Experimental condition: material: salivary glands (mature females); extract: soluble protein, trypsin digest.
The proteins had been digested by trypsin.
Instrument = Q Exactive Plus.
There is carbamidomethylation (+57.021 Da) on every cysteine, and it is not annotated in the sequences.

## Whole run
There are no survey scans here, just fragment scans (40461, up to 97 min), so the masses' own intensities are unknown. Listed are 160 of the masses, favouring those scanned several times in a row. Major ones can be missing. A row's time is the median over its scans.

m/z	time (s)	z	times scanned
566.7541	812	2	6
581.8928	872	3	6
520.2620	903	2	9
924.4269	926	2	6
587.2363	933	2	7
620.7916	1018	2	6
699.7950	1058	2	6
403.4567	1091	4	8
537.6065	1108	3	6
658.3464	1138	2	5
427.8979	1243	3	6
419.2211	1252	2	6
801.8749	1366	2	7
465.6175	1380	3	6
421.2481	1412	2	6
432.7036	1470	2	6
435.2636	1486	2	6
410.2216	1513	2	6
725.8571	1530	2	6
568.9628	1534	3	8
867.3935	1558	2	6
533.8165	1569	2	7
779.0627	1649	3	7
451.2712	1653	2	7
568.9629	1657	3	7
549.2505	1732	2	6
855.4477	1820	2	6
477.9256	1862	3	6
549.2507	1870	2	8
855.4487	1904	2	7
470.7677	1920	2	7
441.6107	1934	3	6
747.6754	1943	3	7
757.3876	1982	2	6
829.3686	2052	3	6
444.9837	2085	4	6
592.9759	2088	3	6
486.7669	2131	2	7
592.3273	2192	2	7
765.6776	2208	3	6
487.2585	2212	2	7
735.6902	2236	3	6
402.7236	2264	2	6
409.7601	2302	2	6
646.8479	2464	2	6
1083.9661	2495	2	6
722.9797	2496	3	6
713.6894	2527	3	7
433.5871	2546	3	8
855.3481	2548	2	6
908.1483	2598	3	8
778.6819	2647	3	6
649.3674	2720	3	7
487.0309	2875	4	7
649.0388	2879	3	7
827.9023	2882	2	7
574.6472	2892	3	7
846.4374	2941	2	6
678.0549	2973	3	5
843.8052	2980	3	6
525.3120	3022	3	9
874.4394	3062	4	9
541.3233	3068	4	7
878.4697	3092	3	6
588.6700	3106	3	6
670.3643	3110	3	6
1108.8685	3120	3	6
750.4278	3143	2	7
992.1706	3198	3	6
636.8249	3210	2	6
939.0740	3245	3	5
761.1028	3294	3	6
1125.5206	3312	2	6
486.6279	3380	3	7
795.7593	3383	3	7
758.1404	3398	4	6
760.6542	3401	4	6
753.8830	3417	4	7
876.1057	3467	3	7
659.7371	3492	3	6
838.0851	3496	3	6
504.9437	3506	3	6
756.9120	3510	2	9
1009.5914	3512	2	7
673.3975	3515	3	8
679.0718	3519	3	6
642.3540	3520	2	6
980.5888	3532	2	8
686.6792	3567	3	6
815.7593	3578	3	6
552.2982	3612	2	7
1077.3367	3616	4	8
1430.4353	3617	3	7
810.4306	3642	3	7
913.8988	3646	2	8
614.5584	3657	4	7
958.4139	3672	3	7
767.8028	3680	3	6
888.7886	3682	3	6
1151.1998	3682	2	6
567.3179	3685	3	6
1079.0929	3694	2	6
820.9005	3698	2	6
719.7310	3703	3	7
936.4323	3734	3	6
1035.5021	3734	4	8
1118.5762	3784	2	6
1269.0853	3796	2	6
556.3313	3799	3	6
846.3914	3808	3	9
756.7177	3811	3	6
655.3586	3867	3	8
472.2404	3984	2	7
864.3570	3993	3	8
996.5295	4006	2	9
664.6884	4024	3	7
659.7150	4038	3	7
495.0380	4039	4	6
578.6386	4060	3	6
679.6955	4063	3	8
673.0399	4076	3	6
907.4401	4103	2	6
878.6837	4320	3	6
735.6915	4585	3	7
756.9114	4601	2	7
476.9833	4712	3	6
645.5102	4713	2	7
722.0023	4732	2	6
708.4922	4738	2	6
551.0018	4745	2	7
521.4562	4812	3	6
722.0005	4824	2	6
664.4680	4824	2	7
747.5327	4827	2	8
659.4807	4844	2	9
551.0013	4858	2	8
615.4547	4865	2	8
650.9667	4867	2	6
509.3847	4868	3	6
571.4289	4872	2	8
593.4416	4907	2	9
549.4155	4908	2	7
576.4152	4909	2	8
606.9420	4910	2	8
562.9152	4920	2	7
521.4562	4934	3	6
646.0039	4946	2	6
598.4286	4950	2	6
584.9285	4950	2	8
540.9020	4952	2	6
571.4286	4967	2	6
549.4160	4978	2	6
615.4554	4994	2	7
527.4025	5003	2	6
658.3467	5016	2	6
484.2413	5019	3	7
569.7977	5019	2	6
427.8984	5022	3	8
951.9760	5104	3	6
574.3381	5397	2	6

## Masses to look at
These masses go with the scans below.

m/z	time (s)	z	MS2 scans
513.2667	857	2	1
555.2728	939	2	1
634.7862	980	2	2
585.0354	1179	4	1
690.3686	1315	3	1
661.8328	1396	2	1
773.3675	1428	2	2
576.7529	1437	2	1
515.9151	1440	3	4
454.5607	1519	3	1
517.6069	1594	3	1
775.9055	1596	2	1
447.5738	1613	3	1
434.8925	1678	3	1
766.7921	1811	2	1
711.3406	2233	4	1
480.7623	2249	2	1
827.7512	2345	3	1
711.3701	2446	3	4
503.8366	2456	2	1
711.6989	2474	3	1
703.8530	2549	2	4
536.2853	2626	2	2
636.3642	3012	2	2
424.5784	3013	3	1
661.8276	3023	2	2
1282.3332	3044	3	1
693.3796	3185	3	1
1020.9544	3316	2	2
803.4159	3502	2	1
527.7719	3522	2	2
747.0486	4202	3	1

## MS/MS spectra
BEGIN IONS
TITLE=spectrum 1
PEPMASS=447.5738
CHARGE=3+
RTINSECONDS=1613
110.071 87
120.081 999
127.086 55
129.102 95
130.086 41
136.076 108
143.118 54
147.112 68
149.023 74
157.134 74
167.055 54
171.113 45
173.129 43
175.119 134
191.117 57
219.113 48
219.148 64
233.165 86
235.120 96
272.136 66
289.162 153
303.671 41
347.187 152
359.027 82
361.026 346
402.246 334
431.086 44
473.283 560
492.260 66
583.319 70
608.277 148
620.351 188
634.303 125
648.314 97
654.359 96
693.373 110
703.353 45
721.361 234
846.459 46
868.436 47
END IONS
Putative peptide: SPTHAGGLFAINR
Probability correct: 99%
Assignments: 110.071 = immonium H; 120.081 = immonium F; 143.118 = int(GL-CO); 171.113 = int(GL); 175.119 = y1; 191.117 = int(FA-CO); 219.113 = int(FA); 272.136 = y2-NH3; 289.162 = y2; 402.246 = y3; 473.283 = y4; 608.277 = b7; 620.351 = y5; 703.353 = b8-H2O; 721.361 = b8; 868.436 = b9

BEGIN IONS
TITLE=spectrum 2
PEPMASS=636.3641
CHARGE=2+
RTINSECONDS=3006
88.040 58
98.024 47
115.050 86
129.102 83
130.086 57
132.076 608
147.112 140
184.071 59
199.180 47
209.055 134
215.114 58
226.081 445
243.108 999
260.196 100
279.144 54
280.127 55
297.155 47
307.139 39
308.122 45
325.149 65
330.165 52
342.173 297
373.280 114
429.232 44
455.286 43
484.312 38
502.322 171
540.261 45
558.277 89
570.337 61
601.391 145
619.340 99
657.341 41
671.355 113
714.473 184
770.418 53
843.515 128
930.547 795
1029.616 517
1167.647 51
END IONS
Putative peptide: NQVSELVELLK
Probability correct: 99%
Assignments: 129.102 = y1-H2O; 130.086 = y1-NH3; 147.112 = y1; 215.114 = a2; 226.081 = b2-NH3; 243.108 = b2; 260.196 = y2; 325.149 = b3-NH3; 330.165 = int(SEL); 342.173 = b3; 373.280 = y3; 429.232 = int(VSEL); 455.286 = int(LVEL); 484.312 = y4-H2O; 502.322 = y4; 570.337 = y10-H2O²⁺; 601.391 = y5; 714.473 = y6; 843.515 = y7; 930.547 = y8; 1029.616 = y9

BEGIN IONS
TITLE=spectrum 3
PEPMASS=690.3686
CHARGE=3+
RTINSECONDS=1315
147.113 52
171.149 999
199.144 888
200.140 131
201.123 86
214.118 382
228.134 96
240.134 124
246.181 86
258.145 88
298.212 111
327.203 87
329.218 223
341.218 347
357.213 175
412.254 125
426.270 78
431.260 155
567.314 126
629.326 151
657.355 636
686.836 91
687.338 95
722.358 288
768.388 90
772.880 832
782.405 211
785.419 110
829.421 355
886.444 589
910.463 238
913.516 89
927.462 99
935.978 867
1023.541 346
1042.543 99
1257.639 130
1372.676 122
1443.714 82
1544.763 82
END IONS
Putative peptide: VVVNITADSQEKQPEGQVK
Probability correct: 99%
Assignments: 147.113 = y1; 171.149 = a2; 199.144 = b2; 200.140 = int(NI-CO); 214.118 = int(VN); 228.134 = int(NI); 240.134 = int(EK-H2O); 246.181 = y2; 258.145 = int(EK); 298.212 = b3; 327.203 = int(VNI); 357.213 = y3-NH3; 412.254 = b4; 426.270 = int(VVNI); 431.260 = y4; 629.326 = y11²⁺; 657.355 = y6; 686.836 = y12²⁺; 687.338 = y12²⁺+i; 722.358 = y13²⁺; 768.388 = y7-NH3; 772.880 = y14²⁺; 785.419 = y7; 829.421 = y15²⁺; 886.444 = y16²⁺; 913.516 = y8; 927.462 = y17-NH3²⁺; 935.978 = y17²⁺; 1042.543 = y9; 1257.639 = y11; 1372.676 = y12; 1443.714 = y13; 1544.763 = y14

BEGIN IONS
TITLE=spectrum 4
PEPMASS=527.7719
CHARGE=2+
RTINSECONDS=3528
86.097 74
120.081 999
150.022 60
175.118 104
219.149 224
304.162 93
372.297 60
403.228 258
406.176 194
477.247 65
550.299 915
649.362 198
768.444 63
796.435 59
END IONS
Putative peptide: (pyro)-QFFVFVER
Probability correct: 99%
Assignments: 120.081 = immonium F; 175.118 = y1; 304.162 = y2; 403.228 = y3; 406.176 = b3; 550.299 = y4; 649.362 = y5; 796.435 = y6

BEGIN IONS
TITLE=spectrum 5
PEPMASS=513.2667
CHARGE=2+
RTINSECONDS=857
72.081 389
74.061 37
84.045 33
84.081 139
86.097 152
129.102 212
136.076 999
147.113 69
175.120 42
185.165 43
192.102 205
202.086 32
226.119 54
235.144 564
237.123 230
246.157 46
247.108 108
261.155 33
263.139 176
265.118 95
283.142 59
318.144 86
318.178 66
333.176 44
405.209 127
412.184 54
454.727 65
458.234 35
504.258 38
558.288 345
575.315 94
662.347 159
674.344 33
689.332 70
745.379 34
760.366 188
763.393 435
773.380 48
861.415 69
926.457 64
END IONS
Putative peptide: VYTSGISGNK
Probability correct: 99%
Assignments: 72.081 = immonium V; 74.061 = immonium T; 84.081 = immonium K-NH3; 86.097 = immonium L/I; 129.102 = y1-H2O; 136.076 = immonium Y; 147.113 = y1; 235.144 = a2; 237.123 = int(YT-CO); 247.108 = int(YT-H2O); 261.155 = y2; 263.139 = b2; 265.118 = int(YT); 318.178 = y3; 405.209 = y4; 454.727 = y9-H2O²⁺; 504.258 = parent-H2O²⁺; 558.288 = y6-NH3; 575.315 = y6; 662.347 = y7; 745.379 = y8-H2O; 763.393 = y8; 861.415 = b9-H2O; 926.457 = y9

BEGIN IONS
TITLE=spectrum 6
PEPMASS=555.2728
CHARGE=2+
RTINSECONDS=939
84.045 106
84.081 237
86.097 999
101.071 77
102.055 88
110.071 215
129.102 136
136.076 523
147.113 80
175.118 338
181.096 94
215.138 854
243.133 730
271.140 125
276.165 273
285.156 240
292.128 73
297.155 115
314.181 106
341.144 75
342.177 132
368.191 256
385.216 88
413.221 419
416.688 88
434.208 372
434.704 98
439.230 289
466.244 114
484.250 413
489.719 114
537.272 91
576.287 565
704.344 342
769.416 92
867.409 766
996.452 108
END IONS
Putative peptide: LEYQYHTR
Probability correct: 99%
Assignments: 84.045 = immonium E-H2O; 86.097 = immonium L/I; 101.071 = immonium Q; 102.055 = immonium E; 110.071 = immonium H; 136.076 = immonium Y; 175.118 = y1; 215.138 = a2; 243.133 = b2; 276.165 = y2; 292.128 = int(YQ); 413.221 = y3; 434.208 = y6²⁺; 489.719 = y7-H2O²⁺; 576.287 = y4; 704.344 = y5; 867.409 = y6; 996.452 = y7

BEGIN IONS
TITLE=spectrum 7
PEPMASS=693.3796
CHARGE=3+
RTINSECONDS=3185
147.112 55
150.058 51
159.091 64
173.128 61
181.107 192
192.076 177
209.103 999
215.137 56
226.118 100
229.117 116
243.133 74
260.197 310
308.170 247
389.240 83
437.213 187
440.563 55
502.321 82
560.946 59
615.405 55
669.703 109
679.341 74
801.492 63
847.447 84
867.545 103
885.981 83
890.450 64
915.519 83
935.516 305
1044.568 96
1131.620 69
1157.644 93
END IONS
Putative peptide: AHVELENKLENWLLELK
Probability correct: 99%
Assignments: 147.112 = y1; 159.091 = immonium W; 181.107 = a2; 209.103 = b2; 215.137 = int(EL-CO); 229.117 = int(VE); 243.133 = int(EL); 260.197 = y2; 308.170 = b3; 389.240 = y3; 437.213 = b4; 502.321 = y4; 615.405 = y5; 669.703 = y16³⁺; 679.341 = b6; 801.492 = y6; 885.981 = y14²⁺; 915.519 = y7; 935.516 = y15²⁺; 1044.568 = y8; 1157.644 = y9

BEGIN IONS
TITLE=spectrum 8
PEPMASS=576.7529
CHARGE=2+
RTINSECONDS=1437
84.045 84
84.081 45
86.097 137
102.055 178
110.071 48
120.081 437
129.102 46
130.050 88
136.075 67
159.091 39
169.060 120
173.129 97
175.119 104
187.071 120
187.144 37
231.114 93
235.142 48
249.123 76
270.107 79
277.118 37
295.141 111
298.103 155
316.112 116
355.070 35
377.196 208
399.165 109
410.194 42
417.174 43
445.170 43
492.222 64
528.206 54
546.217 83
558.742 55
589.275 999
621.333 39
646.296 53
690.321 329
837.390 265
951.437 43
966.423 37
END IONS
Putative peptide: EGEFTPDAMR
Probability correct: 99%
Assignments: 84.045 = immonium E-H2O; 102.055 = a1; 120.081 = immonium F; 169.060 = b2-H2O; 175.119 = y1; 187.071 = b2; 231.114 = int(FT-H2O); 249.123 = int(FT); 277.118 = int(EF); 295.141 = y5²⁺; 298.103 = b3-H2O; 316.112 = b3; 377.196 = y3; 410.194 = y7-H2O²⁺; 445.170 = b4-H2O; 492.222 = y4; 546.217 = b5-H2O; 589.275 = y5; 690.321 = y6; 837.390 = y7; 966.423 = y8

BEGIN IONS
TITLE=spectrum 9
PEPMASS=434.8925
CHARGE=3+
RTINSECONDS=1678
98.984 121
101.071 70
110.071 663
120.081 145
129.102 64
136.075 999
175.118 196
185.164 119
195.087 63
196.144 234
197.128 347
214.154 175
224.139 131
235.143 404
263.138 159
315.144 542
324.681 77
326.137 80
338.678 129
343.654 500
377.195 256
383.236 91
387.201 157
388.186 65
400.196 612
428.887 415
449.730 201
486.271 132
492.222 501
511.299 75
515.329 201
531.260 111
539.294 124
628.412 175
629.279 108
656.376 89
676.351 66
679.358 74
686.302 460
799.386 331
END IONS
Putative peptide: QLYVLGHDAMR
Probability correct: 99%
Assignments: 101.071 = a1; 110.071 = immonium H; 136.075 = immonium Y; 175.118 = y1; 195.087 = int(GH); 214.154 = a2; 224.139 = b2-H2O; 235.143 = int(YV-CO); 263.138 = int(YV); 315.144 = y5²⁺; 343.654 = y6²⁺; 377.195 = y3; 387.201 = b3-H2O; 388.186 = b3-NH3; 400.196 = y7²⁺; 428.887 = parent-H2O³⁺; 449.730 = y8²⁺; 486.271 = b4-H2O; 492.222 = y4; 531.260 = y9²⁺; 629.279 = y5; 656.376 = b6-H2O; 686.302 = y6; 799.386 = y7
Likely interfering peptide: RPDGIHIINLR, 3+, precursor 435.26. Ions: 515.329 = y4; 539.294 = b5; 628.412 = y5; 676.351 = b6

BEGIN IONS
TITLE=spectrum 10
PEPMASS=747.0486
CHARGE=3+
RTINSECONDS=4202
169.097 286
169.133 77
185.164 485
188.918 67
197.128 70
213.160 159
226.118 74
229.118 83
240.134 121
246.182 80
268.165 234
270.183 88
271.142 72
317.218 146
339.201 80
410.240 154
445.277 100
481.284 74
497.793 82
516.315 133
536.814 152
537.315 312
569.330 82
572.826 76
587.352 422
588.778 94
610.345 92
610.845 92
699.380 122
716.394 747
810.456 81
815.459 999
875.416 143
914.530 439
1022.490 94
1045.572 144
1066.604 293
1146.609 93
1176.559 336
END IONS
Putative peptide: VIGIDDDFFATMVVEAAQAVK
Probability correct: 99%
Assignments: 185.164 = a2; 213.160 = b2; 229.118 = int(ID); 246.182 = y2; 270.183 = b3; 271.142 = int(AAQ); 317.218 = y3; 445.277 = y4; 516.315 = y5; 587.352 = y6; 716.394 = y7; 815.459 = y8; 875.416 = b8; 914.530 = y9; 1022.490 = b9; 1045.572 = y10; 1146.609 = y11; 1176.559 = b11-H2O

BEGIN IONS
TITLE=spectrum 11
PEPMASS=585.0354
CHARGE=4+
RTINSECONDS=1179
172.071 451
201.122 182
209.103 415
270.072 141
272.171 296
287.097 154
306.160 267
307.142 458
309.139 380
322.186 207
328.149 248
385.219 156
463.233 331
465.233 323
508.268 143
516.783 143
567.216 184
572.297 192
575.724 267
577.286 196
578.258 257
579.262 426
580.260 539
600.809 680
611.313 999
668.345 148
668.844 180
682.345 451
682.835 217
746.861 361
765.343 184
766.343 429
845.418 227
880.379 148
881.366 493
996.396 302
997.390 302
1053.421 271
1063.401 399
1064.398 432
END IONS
Putative peptide: AHIIVHTDQQGYEYAPETHK
Probability correct: 90%
Assignments: 209.103 = b2; 306.160 = y5²⁺; 322.186 = b3; 328.149 = int(PET); 385.219 = y3; 508.268 = b9²⁺; 572.297 = b10²⁺; 600.809 = b11²⁺; 611.313 = y5; 682.345 = y6; 746.861 = b13²⁺; 845.418 = y7

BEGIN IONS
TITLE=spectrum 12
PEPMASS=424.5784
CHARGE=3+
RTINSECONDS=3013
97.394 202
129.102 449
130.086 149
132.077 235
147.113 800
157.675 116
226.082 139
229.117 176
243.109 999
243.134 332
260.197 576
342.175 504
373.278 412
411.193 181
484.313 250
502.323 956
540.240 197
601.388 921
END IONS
The same neutral mass as scan 2, in a different charge state and at about the same time. Recurring here: that scan's b2, b3, y1, y2, y3, y4 and y5.
Putative peptide: NQVSELVELLK
Probability correct: 99%
Assignments: 129.102 = y1-H2O; 130.086 = y1-NH3; 147.113 = y1; 226.082 = b2-NH3; 229.117 = int(VE); 243.109 = b2; 243.134 = int(EL); 260.197 = y2; 342.175 = b3; 373.278 = y3; 411.193 = b4-H2O; 484.313 = y4-H2O; 502.323 = y4; 540.240 = b5-H2O; 601.388 = y5

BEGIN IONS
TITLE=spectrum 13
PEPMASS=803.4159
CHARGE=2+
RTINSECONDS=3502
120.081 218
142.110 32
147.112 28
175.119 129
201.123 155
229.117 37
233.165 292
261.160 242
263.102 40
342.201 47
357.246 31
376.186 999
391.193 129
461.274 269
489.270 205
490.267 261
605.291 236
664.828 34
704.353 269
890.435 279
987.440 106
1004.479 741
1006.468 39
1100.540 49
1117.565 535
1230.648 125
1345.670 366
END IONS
Putative peptide: IFDIINWVDVSER
Probability correct: 99%
Assignments: 120.081 = immonium F; 175.119 = y1; 201.123 = int(DI-CO); 229.117 = int(DI); 233.165 = a2; 261.160 = b2; 263.102 = int(FD); 342.201 = int(DII); 376.186 = b3; 391.193 = y3; 461.274 = a4; 489.270 = b4; 605.291 = y5; 664.828 = y11-NH3²⁺; 704.353 = y6; 890.435 = y7; 1004.479 = y8; 1100.540 = y9-NH3; 1117.565 = y9; 1230.648 = y10; 1345.670 = y11

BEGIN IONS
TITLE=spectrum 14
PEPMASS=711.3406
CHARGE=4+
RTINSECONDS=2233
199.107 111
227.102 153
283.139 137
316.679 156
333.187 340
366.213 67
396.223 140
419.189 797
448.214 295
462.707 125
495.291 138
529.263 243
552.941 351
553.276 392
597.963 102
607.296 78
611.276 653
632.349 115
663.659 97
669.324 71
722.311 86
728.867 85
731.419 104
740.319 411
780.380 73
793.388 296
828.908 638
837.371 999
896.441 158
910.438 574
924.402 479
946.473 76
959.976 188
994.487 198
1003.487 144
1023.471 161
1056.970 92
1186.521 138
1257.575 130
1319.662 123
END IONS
Putative peptide: unknown

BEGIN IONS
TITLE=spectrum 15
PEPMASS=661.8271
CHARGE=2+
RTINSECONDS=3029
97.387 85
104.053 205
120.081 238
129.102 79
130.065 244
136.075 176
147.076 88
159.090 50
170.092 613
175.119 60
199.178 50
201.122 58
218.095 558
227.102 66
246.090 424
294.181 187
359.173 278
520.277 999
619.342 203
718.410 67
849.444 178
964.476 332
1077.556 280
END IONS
Putative peptide: NMLDMVVPEFK
Probability correct: 99%
Assignments: 104.053 = immonium M; 120.081 = immonium F; 129.102 = y1-H2O; 218.095 = a2; 227.102 = int(PE); 246.090 = b2; 294.181 = y2; 359.173 = b3; 520.277 = y4; 619.342 = y5; 718.410 = y6; 849.444 = y7; 964.476 = y8; 1077.556 = y9

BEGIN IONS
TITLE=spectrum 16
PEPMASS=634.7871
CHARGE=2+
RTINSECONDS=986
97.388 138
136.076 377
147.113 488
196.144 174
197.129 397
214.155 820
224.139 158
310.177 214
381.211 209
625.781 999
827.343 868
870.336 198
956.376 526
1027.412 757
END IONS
Putative peptide: QLAESDEDAYK
Probability correct: 99%
Assignments: 136.076 = immonium Y; 147.113 = y1; 214.155 = a2; 224.139 = b2-H2O; 310.177 = y2; 381.211 = y3; 625.781 = parent-H2O²⁺; 827.343 = y7; 870.336 = b8-H2O; 956.376 = y8; 1027.412 = y9

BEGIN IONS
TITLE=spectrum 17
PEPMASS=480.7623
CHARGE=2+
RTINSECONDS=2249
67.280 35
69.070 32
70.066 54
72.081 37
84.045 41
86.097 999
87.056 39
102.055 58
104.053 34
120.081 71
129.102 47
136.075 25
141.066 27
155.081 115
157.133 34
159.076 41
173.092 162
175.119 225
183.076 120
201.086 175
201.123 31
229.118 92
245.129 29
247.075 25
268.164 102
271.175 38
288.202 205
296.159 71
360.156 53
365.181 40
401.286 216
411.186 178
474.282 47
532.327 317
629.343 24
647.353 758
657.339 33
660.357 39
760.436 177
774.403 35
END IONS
Putative peptide: EAIDMLLR
Probability correct: 98%
Assignments: 84.045 = immonium E-H2O; 86.097 = immonium L/I; 102.055 = a1; 104.053 = immonium M; 173.092 = a2; 175.119 = y1; 183.076 = b2-H2O; 201.086 = b2; 201.123 = int(ID-CO); 229.118 = int(ID); 245.129 = int(ML); 247.075 = int(DM); 271.175 = y2-NH3; 288.202 = y2; 296.159 = b3-H2O; 360.156 = int(IDM); 401.286 = y3; 411.186 = b4-H2O; 532.327 = y4; 629.343 = y5-H2O; 647.353 = y5; 760.436 = y6

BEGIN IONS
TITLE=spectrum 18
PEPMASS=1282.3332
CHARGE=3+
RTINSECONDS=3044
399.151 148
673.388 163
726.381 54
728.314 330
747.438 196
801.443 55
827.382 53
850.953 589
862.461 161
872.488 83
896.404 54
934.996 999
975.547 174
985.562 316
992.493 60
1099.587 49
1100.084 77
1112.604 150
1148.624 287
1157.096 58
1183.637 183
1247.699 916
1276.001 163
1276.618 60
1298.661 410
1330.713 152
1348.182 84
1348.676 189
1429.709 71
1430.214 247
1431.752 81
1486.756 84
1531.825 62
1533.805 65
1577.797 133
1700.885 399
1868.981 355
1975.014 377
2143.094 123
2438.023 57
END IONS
Putative peptide: none found

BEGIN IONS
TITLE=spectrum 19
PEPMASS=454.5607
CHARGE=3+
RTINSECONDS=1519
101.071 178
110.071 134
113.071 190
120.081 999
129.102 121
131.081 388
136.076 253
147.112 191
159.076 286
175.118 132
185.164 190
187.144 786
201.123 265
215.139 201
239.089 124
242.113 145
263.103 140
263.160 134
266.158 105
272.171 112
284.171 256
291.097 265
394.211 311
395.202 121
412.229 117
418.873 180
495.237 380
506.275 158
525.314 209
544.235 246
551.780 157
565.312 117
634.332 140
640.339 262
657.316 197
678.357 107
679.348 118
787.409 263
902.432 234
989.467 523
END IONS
Putative peptide: ASTLSDFDIQHK
Probability correct: 99%
Assignments: 101.071 = immonium Q; 110.071 = immonium H; 120.081 = immonium F; 129.102 = y1-H2O; 131.081 = a2; 147.112 = y1; 159.076 = b2; 187.144 = int(TL-CO); 201.123 = int(LS); 215.139 = int(TL); 242.113 = b3-H2O; 263.103 = int(DF); 263.160 = y4²⁺; 284.171 = y2; 394.211 = y6²⁺; 395.202 = y3-NH3; 412.229 = y3; 495.237 = y8²⁺; 525.314 = y4; 551.780 = y9²⁺; 640.339 = y5; 787.409 = y6; 902.432 = y7; 989.467 = y8

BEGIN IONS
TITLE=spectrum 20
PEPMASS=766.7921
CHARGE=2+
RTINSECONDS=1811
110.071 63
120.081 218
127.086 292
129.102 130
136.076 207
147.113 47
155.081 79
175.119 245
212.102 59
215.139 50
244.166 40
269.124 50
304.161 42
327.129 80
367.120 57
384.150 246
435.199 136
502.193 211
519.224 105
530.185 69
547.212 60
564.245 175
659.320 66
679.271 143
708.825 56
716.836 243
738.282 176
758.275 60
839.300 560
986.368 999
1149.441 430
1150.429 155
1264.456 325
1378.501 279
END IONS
Putative peptide: GPNDYFCDEMER
Probability correct: 99%
Assignments: 120.081 = immonium F; 127.086 = a2; 136.076 = immonium Y; 155.081 = b2; 175.119 = y1; 212.102 = int(PN); 269.124 = b3; 304.161 = y2; 327.129 = int(PND); 367.120 = b4-NH3; 384.150 = b4; 435.199 = y3; 530.185 = b5-NH3; 547.212 = b5; 564.245 = y4; 679.271 = y5; 738.282 = y11²⁺; 758.275 = parent-NH3²⁺; 839.300 = y6; 986.368 = y7; 1149.441 = y8; 1264.456 = y9; 1378.501 = y10

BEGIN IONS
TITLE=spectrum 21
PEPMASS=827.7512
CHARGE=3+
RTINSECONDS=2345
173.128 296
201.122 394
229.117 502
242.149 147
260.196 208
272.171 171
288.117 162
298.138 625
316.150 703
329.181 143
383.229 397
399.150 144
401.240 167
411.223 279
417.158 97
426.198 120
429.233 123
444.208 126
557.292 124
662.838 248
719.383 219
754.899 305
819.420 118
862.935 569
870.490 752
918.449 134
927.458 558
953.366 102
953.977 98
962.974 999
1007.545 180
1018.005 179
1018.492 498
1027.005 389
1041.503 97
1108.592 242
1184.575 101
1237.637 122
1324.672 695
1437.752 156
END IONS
Putative peptide: none found

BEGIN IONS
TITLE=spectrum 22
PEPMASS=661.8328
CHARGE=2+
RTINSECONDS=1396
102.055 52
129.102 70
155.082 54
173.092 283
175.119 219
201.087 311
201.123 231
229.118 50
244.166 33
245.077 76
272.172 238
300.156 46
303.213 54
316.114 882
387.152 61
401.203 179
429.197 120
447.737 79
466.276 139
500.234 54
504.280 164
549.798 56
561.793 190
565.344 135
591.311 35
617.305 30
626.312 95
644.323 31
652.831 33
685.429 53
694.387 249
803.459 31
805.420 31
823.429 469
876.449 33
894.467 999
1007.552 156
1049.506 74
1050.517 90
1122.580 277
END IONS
Putative peptide: AEDIAEEVYKR
Probability correct: 99%
Assignments: 102.055 = immonium E; 173.092 = a2; 175.119 = y1; 201.087 = b2; 201.123 = int(DI-CO); 229.118 = int(DI); 245.077 = int(ED); 300.156 = int(DIA); 303.213 = y2; 316.114 = b3; 401.203 = a4; 429.197 = b4; 447.737 = y7²⁺; 466.276 = y3; 500.234 = b5; 504.280 = y8²⁺; 561.793 = y9²⁺; 565.344 = y4; 617.305 = y10-H2O²⁺; 626.312 = y10²⁺; 652.831 = parent-H2O²⁺; 694.387 = y5; 805.420 = y6-H2O; 823.429 = y6; 876.449 = y7-H2O; 894.467 = y7; 1007.552 = y8; 1122.580 = y9

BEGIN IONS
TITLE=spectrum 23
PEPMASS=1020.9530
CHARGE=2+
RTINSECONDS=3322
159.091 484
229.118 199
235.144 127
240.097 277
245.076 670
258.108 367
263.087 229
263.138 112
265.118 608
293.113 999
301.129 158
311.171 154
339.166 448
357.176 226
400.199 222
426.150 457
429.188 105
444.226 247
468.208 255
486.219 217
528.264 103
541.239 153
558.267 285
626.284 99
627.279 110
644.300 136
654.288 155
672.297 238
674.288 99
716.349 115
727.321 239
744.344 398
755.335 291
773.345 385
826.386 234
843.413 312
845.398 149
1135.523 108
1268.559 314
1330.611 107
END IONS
Putative peptide: EQIDWTPAFQNWVYED
Probability correct: 90%
Assignments: 159.091 = immonium W; 229.118 = int(ID); 235.144 = int(VY-CO); 240.097 = b2-H2O; 245.076 = y2-H2O; 258.108 = b2; 263.087 = y2; 263.138 = int(VY); 265.118 = int(YE-CO); 293.113 = int(YE); 301.129 = int(NW); 357.176 = int(QID); 400.199 = int(NWV); 426.150 = y3; 429.188 = int(QNW); 444.226 = int(PAFQ); 468.208 = b4-H2O; 486.219 = b4; 558.267 = int(PAFQN); 644.300 = a5; 654.288 = b5-H2O; 672.297 = b5; 744.344 = int(PAFQNW); 755.335 = b6-H2O; 773.345 = b6; 1268.559 = y10; 1330.611 = b11

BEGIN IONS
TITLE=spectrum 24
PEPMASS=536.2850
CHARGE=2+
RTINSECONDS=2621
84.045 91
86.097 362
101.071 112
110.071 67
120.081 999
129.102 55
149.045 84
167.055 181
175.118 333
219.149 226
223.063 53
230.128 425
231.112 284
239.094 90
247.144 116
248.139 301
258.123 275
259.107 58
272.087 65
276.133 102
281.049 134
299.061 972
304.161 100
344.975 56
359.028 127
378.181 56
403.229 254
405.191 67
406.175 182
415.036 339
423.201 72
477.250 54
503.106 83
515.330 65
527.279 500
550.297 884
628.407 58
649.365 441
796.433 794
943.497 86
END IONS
Compared with scan 4, the neutral mass is about 17.03 Da heavier. Shared peaks include scan 4's y1, y2, y3, y4, y5 and y6. Shifted by that mass: that scan's b3 to 423.201.
Putative peptide: QFFVFVER
Probability correct: 99%
Assignments: 84.045 = immonium E-H2O; 101.071 = a1; 120.081 = immonium F; 175.118 = y1; 219.149 = int(FV-CO); 247.144 = int(FV); 248.139 = a2; 258.123 = b2-H2O; 259.107 = b2-NH3; 276.133 = b2; 304.161 = y2; 403.229 = y3; 405.191 = b3-H2O; 406.175 = b3-NH3; 423.201 = b3; 527.279 = parent-H2O²⁺; 550.297 = y4; 649.365 = y5; 796.433 = y6; 943.497 = y7

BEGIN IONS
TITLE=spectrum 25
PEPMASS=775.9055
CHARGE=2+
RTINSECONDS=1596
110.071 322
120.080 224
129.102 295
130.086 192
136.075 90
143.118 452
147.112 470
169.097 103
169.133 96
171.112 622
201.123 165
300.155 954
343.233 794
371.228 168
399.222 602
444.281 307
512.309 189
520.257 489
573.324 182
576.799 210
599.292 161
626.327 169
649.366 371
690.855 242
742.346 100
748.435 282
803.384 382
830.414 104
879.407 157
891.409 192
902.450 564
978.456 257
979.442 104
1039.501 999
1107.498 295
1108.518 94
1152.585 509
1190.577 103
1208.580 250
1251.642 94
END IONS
Putative peptide: AVEVLHVDDETPVK
Probability correct: 99%
Assignments: 110.071 = immonium H; 129.102 = y1-H2O; 130.086 = y1-NH3; 143.118 = a2; 147.112 = y1; 171.112 = b2; 300.155 = b3; 343.233 = y3; 371.228 = a4; 399.222 = b4; 444.281 = y4; 512.309 = b5; 520.257 = y9²⁺; 573.324 = y5; 576.799 = y10²⁺; 626.327 = y11²⁺; 649.366 = b6; 690.855 = y12²⁺; 748.435 = b7; 803.384 = y7; 902.450 = y8; 1039.501 = y9; 1152.585 = y10; 1190.577 = b11-H2O; 1208.580 = b11; 1251.642 = y11

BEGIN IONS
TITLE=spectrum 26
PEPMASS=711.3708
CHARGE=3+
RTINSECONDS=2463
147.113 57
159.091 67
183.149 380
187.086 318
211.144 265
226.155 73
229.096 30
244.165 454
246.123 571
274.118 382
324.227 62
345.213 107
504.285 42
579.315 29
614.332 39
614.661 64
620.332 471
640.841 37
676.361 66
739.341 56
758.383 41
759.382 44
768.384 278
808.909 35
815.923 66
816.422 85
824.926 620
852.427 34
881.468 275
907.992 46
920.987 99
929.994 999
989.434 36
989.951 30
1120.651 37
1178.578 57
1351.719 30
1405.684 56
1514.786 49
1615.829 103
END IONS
Putative peptide: SWPLLNSRPTQICAYTPK
Probability correct: 99%
Assignments: 147.113 = y1; 159.091 = immonium W; 183.149 = int(PL-CO); 211.144 = int(PL); 226.155 = y2-H2O; 244.165 = y2; 246.123 = a2; 274.118 = b2; 324.227 = int(PLL); 345.213 = y3; 579.315 = y5; 620.332 = y16³⁺; 640.841 = b11²⁺; 739.341 = y6; 759.382 = y13-H2O²⁺; 768.384 = y13²⁺; 815.923 = y14-H2O²⁺; 816.422 = y14-H2O²⁺+i; 824.926 = y14²⁺; 852.427 = y7; 881.468 = y15²⁺; 920.987 = y16-H2O²⁺; 929.994 = y16²⁺; 1178.578 = y10

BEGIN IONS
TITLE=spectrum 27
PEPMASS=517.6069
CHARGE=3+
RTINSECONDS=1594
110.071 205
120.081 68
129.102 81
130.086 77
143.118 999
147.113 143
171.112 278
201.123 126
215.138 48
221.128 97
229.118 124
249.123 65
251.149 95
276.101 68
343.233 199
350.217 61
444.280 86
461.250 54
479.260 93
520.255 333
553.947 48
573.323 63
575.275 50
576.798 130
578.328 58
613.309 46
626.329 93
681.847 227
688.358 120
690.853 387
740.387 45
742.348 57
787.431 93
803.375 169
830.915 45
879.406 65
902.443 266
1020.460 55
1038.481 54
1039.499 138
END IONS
The same neutral mass as scan 25, in a different charge state and at about the same time. Shared peaks include scan 25's y5, y7, y8, y9, y9²⁺, y10²⁺, y11²⁺ and y12²⁺.
Putative peptide: AVEVLHVDDETPVK
Probability correct: 99%
Assignments: 110.071 = immonium H; 129.102 = y1-H2O; 130.086 = y1-NH3; 143.118 = a2; 147.113 = y1; 171.112 = b2; 201.123 = int(VE-CO); 229.118 = int(VE); 251.149 = int(LH); 343.233 = y3; 350.217 = int(VLH); 444.280 = y4; 479.260 = int(EVLH); 520.255 = y9²⁺; 573.323 = y5; 576.798 = y10²⁺; 626.329 = y11²⁺; 681.847 = y12-H2O²⁺; 690.853 = y12²⁺; 740.387 = y13²⁺; 803.375 = y7; 902.443 = y8; 1039.499 = y9

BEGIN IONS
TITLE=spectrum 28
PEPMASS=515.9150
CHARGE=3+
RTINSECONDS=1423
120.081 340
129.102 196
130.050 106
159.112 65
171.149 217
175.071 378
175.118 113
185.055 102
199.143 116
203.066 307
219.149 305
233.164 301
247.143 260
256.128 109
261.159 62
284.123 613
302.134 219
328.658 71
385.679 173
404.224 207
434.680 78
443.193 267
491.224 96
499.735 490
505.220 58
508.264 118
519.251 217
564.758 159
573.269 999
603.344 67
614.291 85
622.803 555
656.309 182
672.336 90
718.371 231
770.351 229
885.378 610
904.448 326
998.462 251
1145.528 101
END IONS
Putative peptide: DSVVFIDNHDTQR
Probability correct: 99%
Assignments: 120.081 = immonium F; 171.149 = int(VV-CO); 175.071 = a2; 175.118 = y1; 185.055 = b2-H2O; 199.143 = int(VV); 203.066 = b2; 219.149 = int(VF-CO); 233.164 = int(FI-CO); 247.143 = int(VF); 261.159 = int(FI); 284.123 = b3-H2O; 302.134 = b3; 328.658 = y5²⁺; 385.679 = y6²⁺; 404.224 = y3; 434.680 = y7-NH3²⁺; 443.193 = y7²⁺; 491.224 = y8-NH3²⁺; 499.735 = y8²⁺; 519.251 = y4; 564.758 = y9-NH3²⁺; 573.269 = y9²⁺; 614.291 = y10-NH3²⁺; 622.803 = y10²⁺; 656.309 = y5; 672.336 = y11²⁺; 770.351 = y6; 885.378 = y7; 998.462 = y8; 1145.528 = y9

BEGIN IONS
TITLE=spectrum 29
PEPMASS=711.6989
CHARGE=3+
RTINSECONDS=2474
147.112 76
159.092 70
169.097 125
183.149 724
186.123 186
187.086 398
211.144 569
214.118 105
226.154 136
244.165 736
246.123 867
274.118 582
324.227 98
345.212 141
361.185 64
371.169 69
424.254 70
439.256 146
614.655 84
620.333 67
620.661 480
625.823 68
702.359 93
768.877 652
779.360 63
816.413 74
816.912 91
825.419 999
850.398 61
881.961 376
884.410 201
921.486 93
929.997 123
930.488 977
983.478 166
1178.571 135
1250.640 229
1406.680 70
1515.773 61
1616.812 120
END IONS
Relative to scan 26, the neutral mass is about 0.98 Da heavier. Shared peaks include that scan's b2, y1, y2 and y3. Moved by the same mass, divided by the ion's charge: scan 26's y13²⁺ to 768.877, y14²⁺ to 825.419, y15²⁺ to 881.961, y16²⁺ to 930.488, y16³⁺ to 620.661.
Putative peptide: SWPLLN(deam)SRPTQICAYTPK
Probability correct: 80%
Assignments: 147.112 = y1; 159.092 = immonium W; 183.149 = int(PL-CO); 211.144 = int(PL); 226.154 = y2-H2O; 244.165 = y2; 246.123 = a2; 274.118 = b2; 324.227 = int(PLL); 345.212 = y3; 371.169 = b3; 439.256 = int(PLLN(deam)); 620.661 = y16³⁺; 702.359 = y12-H2O²⁺; 768.877 = y13²⁺; 816.413 = y14-H2O²⁺; 816.912 = y14-NH3²⁺; 825.419 = y14²⁺; 881.961 = y15²⁺; 921.486 = y16-H2O²⁺; 930.488 = y16²⁺

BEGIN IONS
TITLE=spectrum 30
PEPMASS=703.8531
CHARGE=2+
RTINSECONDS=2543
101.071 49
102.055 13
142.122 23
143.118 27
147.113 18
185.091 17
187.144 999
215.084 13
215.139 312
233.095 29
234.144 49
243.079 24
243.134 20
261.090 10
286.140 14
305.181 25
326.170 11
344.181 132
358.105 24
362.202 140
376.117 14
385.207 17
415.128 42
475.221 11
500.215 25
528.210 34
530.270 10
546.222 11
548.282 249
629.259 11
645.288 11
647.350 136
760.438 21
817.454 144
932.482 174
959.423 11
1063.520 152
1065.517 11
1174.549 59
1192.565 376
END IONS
Putative peptide: TIEMDGLVWGASK
Probability correct: 99%
Assignments: 102.055 = immonium E; 147.113 = y1; 187.144 = a2; 215.139 = b2; 233.095 = int(EM-CO); 234.144 = y2; 243.079 = int(EM-H2O); 243.134 = int(IE); 261.090 = int(EM); 286.140 = int(DGL); 305.181 = y3; 326.170 = b3-H2O; 344.181 = b3; 358.105 = int(EMD-H2O); 362.202 = y4; 376.117 = int(EMD); 385.207 = int(DGLV); 475.221 = b4; 530.270 = y5-H2O; 548.282 = y5; 629.259 = b6-H2O; 647.350 = y6; 760.438 = y7; 817.454 = y8; 932.482 = y9; 1063.520 = y10; 1174.549 = y11-H2O; 1192.565 = y11

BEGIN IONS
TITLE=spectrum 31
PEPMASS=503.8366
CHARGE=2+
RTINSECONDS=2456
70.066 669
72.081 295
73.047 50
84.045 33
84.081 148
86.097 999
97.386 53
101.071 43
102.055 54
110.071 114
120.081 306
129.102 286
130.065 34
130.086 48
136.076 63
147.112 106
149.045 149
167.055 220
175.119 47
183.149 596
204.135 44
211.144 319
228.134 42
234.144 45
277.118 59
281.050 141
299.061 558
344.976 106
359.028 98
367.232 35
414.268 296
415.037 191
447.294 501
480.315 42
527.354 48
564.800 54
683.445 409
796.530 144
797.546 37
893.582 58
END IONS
Putative peptide: IPIGVLPLGK
Probability correct: 98%
Assignments: 70.066 = immonium P; 72.081 = immonium V; 84.081 = immonium K-NH3; 86.097 = immonium L/I; 129.102 = y1-H2O; 130.086 = y1-NH3; 147.112 = y1; 183.149 = a2; 204.135 = y2; 211.144 = b2; 367.232 = int(PIGV); 414.268 = y4; 447.294 = y9²⁺; 480.315 = b5; 527.354 = y5; 683.445 = y7; 796.530 = y8; 893.582 = y9

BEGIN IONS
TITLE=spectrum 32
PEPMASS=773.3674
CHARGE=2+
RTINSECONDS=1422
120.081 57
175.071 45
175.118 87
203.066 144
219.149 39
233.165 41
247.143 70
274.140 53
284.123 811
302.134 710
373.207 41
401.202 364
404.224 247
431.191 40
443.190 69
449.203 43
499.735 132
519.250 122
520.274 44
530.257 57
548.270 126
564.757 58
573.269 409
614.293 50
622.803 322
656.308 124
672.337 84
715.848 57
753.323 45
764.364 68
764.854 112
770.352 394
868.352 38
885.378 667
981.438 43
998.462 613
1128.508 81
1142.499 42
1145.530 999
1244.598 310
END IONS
The same neutral mass as scan 28, at another charge and at about the same time. Shared peaks include that scan's y7, y7²⁺, y8, y8²⁺, y9, y9²⁺, y10²⁺ and y11²⁺.
Putative peptide: DSVVFIDNHDTQR
Probability correct: 99%
Assignments: 120.081 = immonium F; 175.071 = a2; 175.118 = y1; 203.066 = b2; 219.149 = int(VF-CO); 247.143 = int(VF); 274.140 = a3; 284.123 = b3-H2O; 302.134 = b3; 373.207 = a4; 401.202 = b4; 404.224 = y3; 443.190 = y7²⁺; 499.735 = y8²⁺; 519.250 = y4; 520.274 = a5; 530.257 = b5-H2O; 548.270 = b5; 564.757 = y9-NH3²⁺; 573.269 = y9²⁺; 614.293 = y10-NH3²⁺; 622.803 = y10²⁺; 656.308 = y5; 672.337 = y11²⁺; 715.848 = y12²⁺; 753.323 = y6-NH3; 764.364 = parent-H2O²⁺; 764.854 = parent-NH3²⁺; 770.352 = y6; 868.352 = y7-NH3; 885.378 = y7; 981.438 = y8-NH3; 998.462 = y8; 1128.508 = y9-NH3; 1142.499 = b10; 1145.530 = y9; 1244.598 = y10

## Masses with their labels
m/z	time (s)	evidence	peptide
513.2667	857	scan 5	VYTSGISGNK
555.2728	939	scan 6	LEYQYHTR
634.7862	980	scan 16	QLAESDEDAYK
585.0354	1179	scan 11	AHIIVHTDQQGYEYAPETHK
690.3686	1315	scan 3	VVVNITADSQEKQPEGQVK
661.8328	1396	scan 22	AEDIAEEVYKR
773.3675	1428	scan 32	DSVVFIDNHDTQR
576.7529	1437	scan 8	EGEFTPDAMR
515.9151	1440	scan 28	DSVVFIDNHDTQR
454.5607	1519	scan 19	ASTLSDFDIQHK
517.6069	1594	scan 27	AVEVLHVDDETPVK
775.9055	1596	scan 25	AVEVLHVDDETPVK
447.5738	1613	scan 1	SPTHAGGLFAINR
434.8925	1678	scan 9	QLYVLGHDAMR
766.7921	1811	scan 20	GPNDYFCDEMER
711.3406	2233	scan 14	unlabelled
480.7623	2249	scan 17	EAIDMLLR
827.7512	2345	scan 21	unlabelled
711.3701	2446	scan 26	SWPLLNSRPTQICAYTPK
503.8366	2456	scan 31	IPIGVLPLGK
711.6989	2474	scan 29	SWPLLN(deam)SRPTQICAYTPK (uncertain)
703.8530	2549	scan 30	TIEMDGLVWGASK
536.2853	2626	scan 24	QFFVFVER
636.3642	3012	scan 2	NQVSELVELLK
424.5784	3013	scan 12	NQVSELVELLK
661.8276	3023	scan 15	NMLDMVVPEFK
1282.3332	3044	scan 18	unlabelled
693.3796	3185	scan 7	AHVELENKLENWLLELK
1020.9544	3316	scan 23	EQIDWTPAFQNWVYED
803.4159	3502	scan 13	IFDIINWVDVSER
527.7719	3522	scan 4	(pyro)-QFFVFVER
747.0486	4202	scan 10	VIGIDDDFFATMVVEAAQAVK